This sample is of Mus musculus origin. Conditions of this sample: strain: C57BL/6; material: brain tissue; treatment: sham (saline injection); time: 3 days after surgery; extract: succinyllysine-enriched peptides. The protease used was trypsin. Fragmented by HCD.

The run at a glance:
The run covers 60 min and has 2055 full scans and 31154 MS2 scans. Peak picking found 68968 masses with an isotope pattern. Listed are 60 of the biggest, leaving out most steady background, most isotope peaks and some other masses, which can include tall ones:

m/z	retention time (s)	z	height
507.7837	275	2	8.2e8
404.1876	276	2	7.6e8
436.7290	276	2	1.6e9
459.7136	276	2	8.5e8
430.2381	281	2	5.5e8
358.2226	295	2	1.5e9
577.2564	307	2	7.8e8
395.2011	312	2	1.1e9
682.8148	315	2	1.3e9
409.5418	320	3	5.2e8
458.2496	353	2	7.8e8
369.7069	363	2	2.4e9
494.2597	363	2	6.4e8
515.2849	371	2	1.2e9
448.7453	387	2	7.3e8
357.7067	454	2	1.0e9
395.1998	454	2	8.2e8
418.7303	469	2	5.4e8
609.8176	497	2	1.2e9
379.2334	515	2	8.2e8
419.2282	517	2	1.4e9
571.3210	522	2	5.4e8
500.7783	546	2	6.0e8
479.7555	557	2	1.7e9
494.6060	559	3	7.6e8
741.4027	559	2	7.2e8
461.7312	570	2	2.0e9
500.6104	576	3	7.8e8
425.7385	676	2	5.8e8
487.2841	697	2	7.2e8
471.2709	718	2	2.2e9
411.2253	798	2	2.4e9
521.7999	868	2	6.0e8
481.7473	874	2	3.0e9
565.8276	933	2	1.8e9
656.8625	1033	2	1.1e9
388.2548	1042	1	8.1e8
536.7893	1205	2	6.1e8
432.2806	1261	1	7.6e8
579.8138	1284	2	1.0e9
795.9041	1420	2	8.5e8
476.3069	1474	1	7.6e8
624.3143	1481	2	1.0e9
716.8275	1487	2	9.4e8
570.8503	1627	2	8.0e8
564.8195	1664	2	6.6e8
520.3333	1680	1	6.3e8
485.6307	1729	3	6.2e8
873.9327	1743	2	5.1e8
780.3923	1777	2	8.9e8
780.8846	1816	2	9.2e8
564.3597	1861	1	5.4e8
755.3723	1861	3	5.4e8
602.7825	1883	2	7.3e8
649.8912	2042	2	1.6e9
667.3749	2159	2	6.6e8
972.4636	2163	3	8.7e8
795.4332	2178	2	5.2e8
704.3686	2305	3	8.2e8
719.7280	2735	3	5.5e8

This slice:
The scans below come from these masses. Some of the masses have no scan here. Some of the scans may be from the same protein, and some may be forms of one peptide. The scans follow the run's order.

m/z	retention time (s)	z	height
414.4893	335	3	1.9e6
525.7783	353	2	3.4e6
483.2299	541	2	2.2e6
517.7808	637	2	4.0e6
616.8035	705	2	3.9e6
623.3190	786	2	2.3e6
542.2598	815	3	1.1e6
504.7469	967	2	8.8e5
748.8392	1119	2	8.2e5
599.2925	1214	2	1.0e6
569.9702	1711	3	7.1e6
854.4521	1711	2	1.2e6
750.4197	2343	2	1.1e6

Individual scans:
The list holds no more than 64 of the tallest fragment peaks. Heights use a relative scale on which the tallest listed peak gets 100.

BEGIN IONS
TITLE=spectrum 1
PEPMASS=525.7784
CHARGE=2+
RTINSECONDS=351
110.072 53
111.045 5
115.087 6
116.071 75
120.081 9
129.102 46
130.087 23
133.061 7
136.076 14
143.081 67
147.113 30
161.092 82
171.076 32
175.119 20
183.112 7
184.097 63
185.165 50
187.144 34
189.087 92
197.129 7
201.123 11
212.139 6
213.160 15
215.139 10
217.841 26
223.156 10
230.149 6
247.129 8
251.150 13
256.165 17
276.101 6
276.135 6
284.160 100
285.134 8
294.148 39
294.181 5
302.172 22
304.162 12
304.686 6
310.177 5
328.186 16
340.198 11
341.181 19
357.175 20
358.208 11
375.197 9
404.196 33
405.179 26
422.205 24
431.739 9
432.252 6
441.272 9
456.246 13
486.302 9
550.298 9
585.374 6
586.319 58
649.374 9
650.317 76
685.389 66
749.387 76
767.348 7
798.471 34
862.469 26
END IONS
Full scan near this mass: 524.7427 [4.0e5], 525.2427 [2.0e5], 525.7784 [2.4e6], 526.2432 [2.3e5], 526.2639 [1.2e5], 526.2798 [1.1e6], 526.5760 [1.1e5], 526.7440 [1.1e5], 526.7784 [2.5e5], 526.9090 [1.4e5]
What each peak is: y(1)-18 = 129.102, y(1)-17 = 130.087, y(1) = 147.113, a(2) = 161.092, b(2)-18 = 171.076, int IV-28 = 185.165, int TI-28 = 187.144, b(2) = 189.087, int TI-18 = 197.129, int IV = 213.160, int TI = 215.139, y(2)-64 = 230.149, int QM[Oxidation] = 276.101, y(2)-18 = 276.135, b(3)-18 = 284.160, y(2) = 294.148, b(3) = 302.172, int VK[Succinyl] = 328.186, int K[Succinyl]Q = 357.175, y(3)-64 = 358.208, y(5)(2+) = 375.197, y(3)-18 = 404.196, y(3)-17 = 405.179, y(3) = 422.205, y(6)(2+) = 431.739, int IVK[Succinyl] = 441.272, int VK[Succinyl]Q = 456.246, y(4)-64 = 586.319, y(4) = 650.317, y(5)-64 = 685.389, y(5) = 749.387, y(6)-64 = 798.471, y(6) = 862.469
Putative peptide: STIVK[Succinyl]QM[Oxidation]K
Reliability: 99%

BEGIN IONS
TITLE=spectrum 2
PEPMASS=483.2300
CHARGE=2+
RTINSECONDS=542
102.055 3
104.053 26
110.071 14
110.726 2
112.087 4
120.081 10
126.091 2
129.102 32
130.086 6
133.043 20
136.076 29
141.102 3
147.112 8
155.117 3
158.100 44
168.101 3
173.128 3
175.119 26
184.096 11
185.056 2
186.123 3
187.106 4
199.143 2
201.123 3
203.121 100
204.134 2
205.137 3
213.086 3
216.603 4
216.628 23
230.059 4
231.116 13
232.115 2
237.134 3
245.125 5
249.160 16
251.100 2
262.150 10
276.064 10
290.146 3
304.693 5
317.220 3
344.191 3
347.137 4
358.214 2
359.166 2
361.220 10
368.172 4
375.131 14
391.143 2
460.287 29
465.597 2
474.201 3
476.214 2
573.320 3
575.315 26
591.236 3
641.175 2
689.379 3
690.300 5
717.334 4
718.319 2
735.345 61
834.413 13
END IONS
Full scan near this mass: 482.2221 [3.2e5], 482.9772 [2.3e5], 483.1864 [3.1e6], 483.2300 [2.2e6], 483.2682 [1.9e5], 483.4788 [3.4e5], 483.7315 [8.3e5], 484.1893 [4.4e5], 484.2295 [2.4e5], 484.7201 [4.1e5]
What each peak is: immonium M = 104.053, immonium R-17 = 112.087, immonium C(cam) = 133.043, y(1) = 175.119, int VS = 187.106, int VV = 199.143, a(2) = 203.121, b(2) = 231.116, y(2)-17 = 245.125, y(2) = 262.150, int C[Carbamidomethyl]D = 276.064, y(3)-17 = 344.191, y(6)-18(2+) = 359.166, y(3) = 361.220, y(6)(2+) = 368.172, int VC[Carbamidomethyl]D = 375.131, b(3) = 391.143, y(4) = 460.287, int VC[Carbamidomethyl]DV = 474.201, y(5) = 575.315, y(6)-18 = 717.334, y(6)-17 = 718.319, y(6) = 735.345, y(7) = 834.413
Putative peptide: MVC[Carbamidomethyl]DVVSR
Reliability: 99%

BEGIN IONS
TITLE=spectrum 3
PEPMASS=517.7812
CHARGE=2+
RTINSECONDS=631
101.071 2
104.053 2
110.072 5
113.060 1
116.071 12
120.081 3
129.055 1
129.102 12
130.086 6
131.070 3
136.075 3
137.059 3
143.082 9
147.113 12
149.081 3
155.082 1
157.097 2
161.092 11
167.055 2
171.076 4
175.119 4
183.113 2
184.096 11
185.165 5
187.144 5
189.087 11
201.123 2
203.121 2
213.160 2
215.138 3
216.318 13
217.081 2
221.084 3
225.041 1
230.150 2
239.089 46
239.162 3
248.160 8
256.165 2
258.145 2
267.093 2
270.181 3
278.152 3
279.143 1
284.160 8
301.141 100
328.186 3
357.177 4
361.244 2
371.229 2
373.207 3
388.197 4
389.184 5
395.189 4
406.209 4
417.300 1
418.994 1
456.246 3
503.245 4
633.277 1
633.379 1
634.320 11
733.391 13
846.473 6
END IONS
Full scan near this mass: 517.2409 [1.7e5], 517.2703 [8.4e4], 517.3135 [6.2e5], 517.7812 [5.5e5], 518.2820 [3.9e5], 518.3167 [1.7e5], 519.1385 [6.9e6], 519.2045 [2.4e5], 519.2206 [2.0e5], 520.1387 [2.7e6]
Compared with scan 1, the neutral mass is about 15.99 Da lighter. Recurring here: that scan's b(2) and y(1). Shifted by that mass: that scan's y(2) to 278.152, y(3) to 406.209, y(4) to 634.320, y(5) to 733.391, y(6) to 846.473.
What each peak is: immonium Q = 101.071, immonium M = 104.053, y(1)-18 = 129.102, y(1)-17 = 130.086, y(1) = 147.113, a(2) = 161.092, b(2)-18 = 171.076, b(2) = 189.087, y(2) = 278.152, b(3)-18 = 284.160, y(3)-17 = 389.184, y(3) = 406.209, int VK[Succinyl]Q = 456.246, y(4) = 634.320, y(5) = 733.391, y(6) = 846.473
Putative peptide: STIVK[Succinyl]QMK
Reliability: 99%

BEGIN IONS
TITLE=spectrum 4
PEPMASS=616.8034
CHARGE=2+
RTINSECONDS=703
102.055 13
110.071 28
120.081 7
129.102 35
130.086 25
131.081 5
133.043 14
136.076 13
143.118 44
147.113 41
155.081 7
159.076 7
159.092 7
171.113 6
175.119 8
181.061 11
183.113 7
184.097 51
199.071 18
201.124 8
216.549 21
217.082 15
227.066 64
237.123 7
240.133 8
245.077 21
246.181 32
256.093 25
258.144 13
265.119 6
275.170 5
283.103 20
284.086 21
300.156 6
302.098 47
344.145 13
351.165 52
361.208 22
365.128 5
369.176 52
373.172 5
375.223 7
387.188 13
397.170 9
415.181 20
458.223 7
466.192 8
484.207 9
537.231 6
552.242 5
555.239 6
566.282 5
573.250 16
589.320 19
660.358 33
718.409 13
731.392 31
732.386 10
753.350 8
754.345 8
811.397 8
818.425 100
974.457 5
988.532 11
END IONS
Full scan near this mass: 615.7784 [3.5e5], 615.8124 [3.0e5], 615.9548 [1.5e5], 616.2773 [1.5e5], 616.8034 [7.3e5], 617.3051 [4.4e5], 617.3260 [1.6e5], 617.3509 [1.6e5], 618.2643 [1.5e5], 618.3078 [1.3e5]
What each peak is: a(1) = 102.055, y(1)-18 = 129.102, y(1)-17 = 130.086, int SA-28 = 131.081, int GI-28 = 143.118, y(1) = 147.113, int SA = 159.076, int GI = 171.113, int IS-18 = 183.113, int IS = 201.124, a(2) = 217.082, b(2)-18 = 227.066, int GIS-18 = 240.133, b(2) = 245.077, y(2) = 246.181, int GIS = 258.144, b(3)-18 = 284.086, int AK[Succinyl] = 300.156, b(3) = 302.098, int K[Succinyl]D = 344.145, y(3) = 361.208, int DGIS = 373.172, a(4) = 387.188, b(4)-18 = 397.170, b(4) = 415.181, int SAAK[Succinyl] = 458.223, b(5)-18 = 484.207, b(6)-18 = 555.239, b(6) = 573.250, y(4) = 589.320, y(5) = 660.358, y(6) = 731.392, y(7) = 818.425, y(9) = 988.532
Putative peptide: EDGISAAK[Succinyl]DVK
Reliability: 99%

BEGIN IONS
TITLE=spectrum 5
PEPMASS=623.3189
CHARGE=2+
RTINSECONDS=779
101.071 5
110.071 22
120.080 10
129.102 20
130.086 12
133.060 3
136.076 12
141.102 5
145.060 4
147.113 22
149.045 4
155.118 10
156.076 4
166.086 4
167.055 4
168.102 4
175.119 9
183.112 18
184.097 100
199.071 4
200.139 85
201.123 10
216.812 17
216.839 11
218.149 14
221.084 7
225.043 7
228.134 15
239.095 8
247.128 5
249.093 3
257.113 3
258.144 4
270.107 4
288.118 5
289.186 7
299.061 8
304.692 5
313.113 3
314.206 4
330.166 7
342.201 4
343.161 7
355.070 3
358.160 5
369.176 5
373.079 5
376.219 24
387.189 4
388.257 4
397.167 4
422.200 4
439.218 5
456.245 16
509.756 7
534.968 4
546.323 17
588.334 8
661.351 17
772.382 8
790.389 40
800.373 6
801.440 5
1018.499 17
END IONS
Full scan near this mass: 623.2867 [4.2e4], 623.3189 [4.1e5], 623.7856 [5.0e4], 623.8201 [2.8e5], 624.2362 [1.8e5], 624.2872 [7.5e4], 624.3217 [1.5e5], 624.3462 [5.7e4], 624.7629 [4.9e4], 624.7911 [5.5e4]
What each peak is: y(1)-18 = 129.102, y(1)-17 = 130.086, y(1) = 147.113, a(2) = 200.139, y(2)-17 = 201.123, y(2) = 218.149, b(2) = 228.134, int GIS = 258.144, y(3) = 289.186, int LK[Succinyl]-28 = 314.206, int K[Succinyl]E-28 = 330.166, int LK[Succinyl] = 342.201, int K[Succinyl]E = 358.160, y(4) = 376.219, y(8)-17(2+) = 387.189, b(3)-17 = 439.218, b(3) = 456.245, y(9)(2+) = 509.756, y(6) = 546.323, y(7) = 661.351, y(8)-18 = 772.382, y(8) = 790.389, y(9) = 1018.499
Putative peptide: NLK[Succinyl]EDGISAAK
Reliability: 99%

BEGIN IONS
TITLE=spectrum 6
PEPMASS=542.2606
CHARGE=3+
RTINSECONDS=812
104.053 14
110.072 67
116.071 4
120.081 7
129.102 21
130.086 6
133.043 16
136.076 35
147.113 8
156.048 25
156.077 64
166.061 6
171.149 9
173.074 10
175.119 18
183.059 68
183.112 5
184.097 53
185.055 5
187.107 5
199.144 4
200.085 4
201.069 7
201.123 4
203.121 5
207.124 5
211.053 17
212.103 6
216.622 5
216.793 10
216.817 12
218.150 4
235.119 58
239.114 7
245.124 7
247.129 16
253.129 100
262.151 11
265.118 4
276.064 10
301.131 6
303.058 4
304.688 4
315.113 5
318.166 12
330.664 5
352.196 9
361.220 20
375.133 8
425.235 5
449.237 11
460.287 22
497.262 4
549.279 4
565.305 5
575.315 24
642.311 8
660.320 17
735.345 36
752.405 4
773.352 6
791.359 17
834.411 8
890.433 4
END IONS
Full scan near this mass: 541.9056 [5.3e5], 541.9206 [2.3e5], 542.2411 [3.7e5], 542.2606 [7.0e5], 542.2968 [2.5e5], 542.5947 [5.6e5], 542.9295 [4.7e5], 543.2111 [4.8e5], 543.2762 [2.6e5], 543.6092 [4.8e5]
Relative to scan 2, the neutral mass is about 659.31 Da heavier. Shared peaks include that scan's y(1), y(2), y(3), y(4), y(5), y(6) and y(7). Shifted by that mass: scan 2's b(2) to 890.433 (b(7) here).
What each peak is: immonium M = 104.053, immonium C(cam) = 133.043, y(1) = 175.119, y(2)-17 = 245.124, y(2) = 262.151, b(5)(2+) = 330.664, y(3) = 361.220, int VC[Carbamidomethyl]D = 375.133, y(4) = 460.287, y(5) = 575.315, b(5)-18 = 642.311, b(5) = 660.320, y(6) = 735.345, b(6)-18 = 773.352, b(6) = 791.359, y(7) = 834.411, b(7) = 890.433
Putative peptide: KTDSK[Succinyl]MVC[Carbamidomethyl]DVVSR
Reliability: 98%

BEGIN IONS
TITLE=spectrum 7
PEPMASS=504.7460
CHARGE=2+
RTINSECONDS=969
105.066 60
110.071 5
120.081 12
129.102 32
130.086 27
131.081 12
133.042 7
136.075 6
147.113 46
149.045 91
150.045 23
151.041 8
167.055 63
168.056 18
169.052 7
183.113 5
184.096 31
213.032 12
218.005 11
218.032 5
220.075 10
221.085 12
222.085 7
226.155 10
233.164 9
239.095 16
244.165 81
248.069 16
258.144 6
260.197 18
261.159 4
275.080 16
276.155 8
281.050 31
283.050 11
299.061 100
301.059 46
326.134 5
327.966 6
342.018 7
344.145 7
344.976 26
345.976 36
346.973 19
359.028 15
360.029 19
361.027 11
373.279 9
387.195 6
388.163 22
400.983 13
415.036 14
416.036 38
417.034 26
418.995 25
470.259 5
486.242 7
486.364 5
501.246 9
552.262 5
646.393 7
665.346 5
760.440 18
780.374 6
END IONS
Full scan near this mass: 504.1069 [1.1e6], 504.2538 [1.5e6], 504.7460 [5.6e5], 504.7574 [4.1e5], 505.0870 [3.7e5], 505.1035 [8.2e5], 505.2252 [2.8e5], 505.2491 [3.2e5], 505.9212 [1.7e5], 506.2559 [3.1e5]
What each peak is: immonium F = 120.081, y(1)-18 = 129.102, y(1)-17 = 130.086, y(1) = 147.113, y(2)-18 = 258.144, y(2) = 276.155, b(2)-18 = 326.134, b(2) = 344.145, y(4) = 552.262, y(5) = 665.346, y(6) = 780.374
Putative peptide: K[Succinyl]DIFEEK
Reliability: 65%
Other candidates: K[Succinyl]DLFEEK (20%)
The sequence fits with Ile and with Leu.
Further peaks fit a co-eluting peptide: SC[Carbamidomethyl]NC[Carbamidomethyl]LLLK/2 at m/z 504.25, with b(2) = 248.069, y(2) = 260.197, y(3) = 373.279, y(4) = 486.364, y(5) = 646.393, y(6) = 760.440

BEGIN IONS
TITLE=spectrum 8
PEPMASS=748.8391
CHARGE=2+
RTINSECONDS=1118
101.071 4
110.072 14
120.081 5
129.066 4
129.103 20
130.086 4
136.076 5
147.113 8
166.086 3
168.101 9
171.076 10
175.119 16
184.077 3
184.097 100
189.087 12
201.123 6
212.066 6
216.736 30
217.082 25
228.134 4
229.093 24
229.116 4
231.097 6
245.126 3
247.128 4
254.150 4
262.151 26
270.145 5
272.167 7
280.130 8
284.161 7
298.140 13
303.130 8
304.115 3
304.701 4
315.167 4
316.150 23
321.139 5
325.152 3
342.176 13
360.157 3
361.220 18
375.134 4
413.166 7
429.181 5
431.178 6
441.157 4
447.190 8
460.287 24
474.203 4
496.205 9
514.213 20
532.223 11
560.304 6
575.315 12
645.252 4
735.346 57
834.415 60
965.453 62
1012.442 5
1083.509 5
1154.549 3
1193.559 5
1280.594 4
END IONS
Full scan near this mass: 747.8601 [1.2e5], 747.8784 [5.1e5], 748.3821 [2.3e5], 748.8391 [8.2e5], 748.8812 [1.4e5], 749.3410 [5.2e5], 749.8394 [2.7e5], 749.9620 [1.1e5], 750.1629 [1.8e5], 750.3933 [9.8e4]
Against scan 6, this peptide measures about 128.10 Da lighter. Recurring here: that scan's y(1), y(2), y(3), y(4), y(5), y(6) and y(7). Moved by the same mass: that scan's b(5) to 532.223 (b(4) here).
What each peak is: y(1) = 175.119, a(2) = 189.087, b(2) = 217.082, y(2)-17 = 245.126, y(2) = 262.151, int SK[Succinyl]-18 = 298.140, b(3) = 304.115, int SK[Succinyl] = 316.150, int K[Succinyl]M = 360.157, y(3) = 361.220, int VC[Carbamidomethyl]D = 375.134, int DSK[Succinyl]-18 = 413.166, int SK[Succinyl]M-18 = 429.181, int DSK[Succinyl] = 431.178, int SK[Succinyl]M = 447.190, y(4) = 460.287, int VC[Carbamidomethyl]DV = 474.203, b(4)-18 = 514.213, b(4) = 532.223, y(5) = 575.315, b(5)-18 = 645.252, y(6) = 735.346, y(7) = 834.415, y(8) = 965.453, y(9) = 1193.559, y(10) = 1280.594
Putative peptide: TDSK[Succinyl]MVC[Carbamidomethyl]DVVSR
Reliability: 99%

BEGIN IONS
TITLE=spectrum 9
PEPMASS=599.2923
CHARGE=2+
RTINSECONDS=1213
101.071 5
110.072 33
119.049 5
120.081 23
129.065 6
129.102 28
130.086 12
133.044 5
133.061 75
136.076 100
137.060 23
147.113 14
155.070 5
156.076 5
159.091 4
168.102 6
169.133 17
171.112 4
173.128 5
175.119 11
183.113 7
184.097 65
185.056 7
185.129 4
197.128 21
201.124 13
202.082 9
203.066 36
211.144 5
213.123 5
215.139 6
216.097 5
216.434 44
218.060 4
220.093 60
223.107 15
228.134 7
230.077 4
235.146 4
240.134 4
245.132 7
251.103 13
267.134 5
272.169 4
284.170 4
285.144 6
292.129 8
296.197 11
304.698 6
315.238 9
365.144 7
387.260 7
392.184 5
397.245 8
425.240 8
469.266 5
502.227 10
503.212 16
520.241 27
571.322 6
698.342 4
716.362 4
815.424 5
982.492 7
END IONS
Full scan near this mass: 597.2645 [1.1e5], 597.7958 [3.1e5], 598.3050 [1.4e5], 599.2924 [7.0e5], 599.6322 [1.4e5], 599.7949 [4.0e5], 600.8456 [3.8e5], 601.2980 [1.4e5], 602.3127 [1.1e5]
What each peak is: a(1) = 101.071, y(1) = 133.061, immonium Y = 136.076, int PV-28 = 169.133, int PV = 197.128, y(2)-18 = 202.082, y(2)-17 = 203.066, y(2) = 220.093, int YS-28 = 223.107, int YS = 251.103, b(2) = 292.129, int PVV = 296.197, y(3)-18 = 365.144, int YK[Succinyl] = 392.184, int K[Succinyl]PV = 425.240, b(3)-18 = 502.227, b(3)-17 = 503.212, b(3) = 520.241, b(5) = 716.362, b(6) = 815.424
Putative peptide: QYK[Succinyl]PVVYSN
Reliability: 90%

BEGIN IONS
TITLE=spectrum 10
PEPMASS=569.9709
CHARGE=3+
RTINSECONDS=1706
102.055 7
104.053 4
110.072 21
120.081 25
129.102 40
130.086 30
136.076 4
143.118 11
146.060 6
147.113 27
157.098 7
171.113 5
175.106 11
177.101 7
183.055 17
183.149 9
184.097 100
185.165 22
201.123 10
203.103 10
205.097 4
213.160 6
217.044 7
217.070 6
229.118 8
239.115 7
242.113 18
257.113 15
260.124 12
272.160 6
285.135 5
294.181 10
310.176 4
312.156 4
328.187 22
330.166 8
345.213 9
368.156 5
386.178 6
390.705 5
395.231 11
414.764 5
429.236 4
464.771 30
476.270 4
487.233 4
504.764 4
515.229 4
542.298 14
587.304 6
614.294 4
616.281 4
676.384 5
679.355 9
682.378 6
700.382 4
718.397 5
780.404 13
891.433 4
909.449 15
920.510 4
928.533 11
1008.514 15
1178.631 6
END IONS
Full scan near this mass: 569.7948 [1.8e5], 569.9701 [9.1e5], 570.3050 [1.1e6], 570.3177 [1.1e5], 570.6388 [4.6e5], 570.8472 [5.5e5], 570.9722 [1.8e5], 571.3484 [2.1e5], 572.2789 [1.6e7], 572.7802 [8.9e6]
What each peak is: immonium E = 102.055, immonium H = 110.072, immonium F = 120.081, y(1)-18 = 129.102, y(1)-17 = 130.086, y(1) = 147.113, int TTG-18 = 242.113, int TTG = 260.124, int TGI = 272.160, y(2) = 294.181, b(2)-18 = 310.176, int VET-18 = 312.156, b(2) = 328.187, int VET = 330.166, int ETH = 368.156, y(6)(2+) = 390.705, y(3) = 395.231, b(3) = 429.236, int THFT = 487.233, y(8)(2+) = 504.764, int ETHF = 515.229, y(4) = 542.298, b(5) = 587.304, y(5) = 679.355, b(6)-18 = 682.378, b(6) = 700.382, y(6) = 780.404, y(7)-18 = 891.433, y(7) = 909.449, y(8) = 1008.514, y(10) = 1178.631
Putative peptide: VK[Succinyl]TTGIVETHFTFK
Reliability: 99%

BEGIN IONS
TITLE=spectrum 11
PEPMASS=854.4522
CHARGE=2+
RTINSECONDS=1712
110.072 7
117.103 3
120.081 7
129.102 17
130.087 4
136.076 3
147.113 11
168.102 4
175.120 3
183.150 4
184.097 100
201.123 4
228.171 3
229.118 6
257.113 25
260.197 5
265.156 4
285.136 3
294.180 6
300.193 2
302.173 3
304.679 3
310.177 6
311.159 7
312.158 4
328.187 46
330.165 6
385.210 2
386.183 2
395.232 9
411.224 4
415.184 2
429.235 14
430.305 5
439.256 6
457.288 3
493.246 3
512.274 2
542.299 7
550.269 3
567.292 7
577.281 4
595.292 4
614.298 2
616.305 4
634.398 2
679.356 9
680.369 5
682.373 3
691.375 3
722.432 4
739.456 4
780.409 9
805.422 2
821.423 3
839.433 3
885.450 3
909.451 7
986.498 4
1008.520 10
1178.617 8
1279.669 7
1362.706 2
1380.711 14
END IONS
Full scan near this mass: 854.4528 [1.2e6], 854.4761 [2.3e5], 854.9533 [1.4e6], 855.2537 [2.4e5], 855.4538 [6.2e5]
The same neutral mass as scan 10, at another charge and at about the same time. Shared peaks include scan 10's y(2), y(3), y(4), y(5), y(6), y(7), y(8) and y(10).
What each peak is: immonium H = 110.072, immonium F = 120.081, y(1)-18 = 129.102, y(1)-17 = 130.087, y(1) = 147.113, int VE-28 = 201.123, int VE = 229.118, int HF = 285.136, y(2) = 294.180, a(2) = 300.193, int K[Succinyl]T-28 = 302.173, b(2)-18 = 310.177, b(2)-17 = 311.159, int K[Succinyl]T-18 = 312.158, b(2) = 328.187, int K[Succinyl]T = 330.165, int THF = 386.183, y(3) = 395.232, b(3)-18 = 411.224, b(3) = 429.235, b(4)-18 = 512.274, y(4) = 542.299, y(5) = 679.356, b(6)-18 = 682.373, y(6) = 780.409, y(7) = 909.451, y(8) = 1008.520, y(10) = 1178.617, y(11) = 1279.669, y(12)-18 = 1362.706, y(12) = 1380.711
Putative peptide: VK[Succinyl]TTGIVETHFTFK
Reliability: 99%

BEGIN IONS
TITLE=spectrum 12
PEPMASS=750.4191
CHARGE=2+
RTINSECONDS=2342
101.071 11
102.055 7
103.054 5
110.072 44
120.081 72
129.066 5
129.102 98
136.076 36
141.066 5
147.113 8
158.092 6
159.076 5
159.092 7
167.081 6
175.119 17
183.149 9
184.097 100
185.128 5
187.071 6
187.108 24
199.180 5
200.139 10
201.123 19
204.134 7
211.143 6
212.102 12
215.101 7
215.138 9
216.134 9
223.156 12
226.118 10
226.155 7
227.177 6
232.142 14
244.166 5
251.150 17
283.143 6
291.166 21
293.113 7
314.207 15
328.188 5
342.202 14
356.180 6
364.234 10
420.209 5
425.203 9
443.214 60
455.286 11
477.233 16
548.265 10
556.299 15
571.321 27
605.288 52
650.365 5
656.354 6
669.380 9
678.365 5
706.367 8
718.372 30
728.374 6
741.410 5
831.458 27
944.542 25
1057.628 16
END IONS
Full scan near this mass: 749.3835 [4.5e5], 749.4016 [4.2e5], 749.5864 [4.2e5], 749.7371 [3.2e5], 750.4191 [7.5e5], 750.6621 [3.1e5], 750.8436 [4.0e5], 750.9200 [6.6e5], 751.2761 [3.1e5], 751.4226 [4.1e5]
What each peak is: immonium E = 102.055, y(1)-18 = 129.102, y(1) = 147.113, a(2) = 187.108, y(2) = 204.134, b(2) = 215.101, y(3) = 291.166, y(4) = 420.209, b(3)-18 = 425.203, b(3) = 443.214, int K[Succinyl]LL = 455.286, y(5) = 477.233, y(6) = 548.265, b(4) = 556.299, y(7) = 605.288, b(5) = 669.380, y(8) = 718.372, parent-18(2+) = 741.410, y(9) = 831.458, y(10) = 944.542, y(11) = 1057.628
Putative peptide: DVK[Succinyl]LLLLGAGESGK
Reliability: 99%

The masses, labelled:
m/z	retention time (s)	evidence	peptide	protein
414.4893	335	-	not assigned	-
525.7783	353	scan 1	STIVK[Succinyl]QM[Oxidation]K	Gnao1 (or a close relative)
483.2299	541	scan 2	MVC[Carbamidomethyl]DVVSR	Gnao1
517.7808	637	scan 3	STIVK[Succinyl]QMK	Gnao1 (or a close relative)
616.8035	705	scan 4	EDGISAAK[Succinyl]DVK	Gnao1
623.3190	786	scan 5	NLK[Succinyl]EDGISAAK	Gnao1
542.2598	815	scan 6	KTDSK[Succinyl]MVC[Carbamidomethyl]DVVSR	Gnao1
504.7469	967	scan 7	K[Succinyl]DIFEEK (I or L uncertain)	a variant or close relative of Gnao1
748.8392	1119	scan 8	TDSK[Succinyl]MVC[Carbamidomethyl]DVVSR	Gnao1
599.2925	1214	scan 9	QYK[Succinyl]PVVYSN	Gnao1
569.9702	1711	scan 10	VK[Succinyl]TTGIVETHFTFK	Gnao1 (or a close relative)
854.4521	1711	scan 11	VK[Succinyl]TTGIVETHFTFK	Gnao1 (or a close relative)
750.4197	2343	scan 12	DVK[Succinyl]LLLLGAGESGK	Gnao1

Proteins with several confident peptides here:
- Scans 1, 2, 3, 4, 5, 6, 7, 8, 9, 10, 11 and 12: 10 peptides of Guanine nucleotide-binding protein G(o) subunit alpha (Gnao1, P18872) or of its close relatives.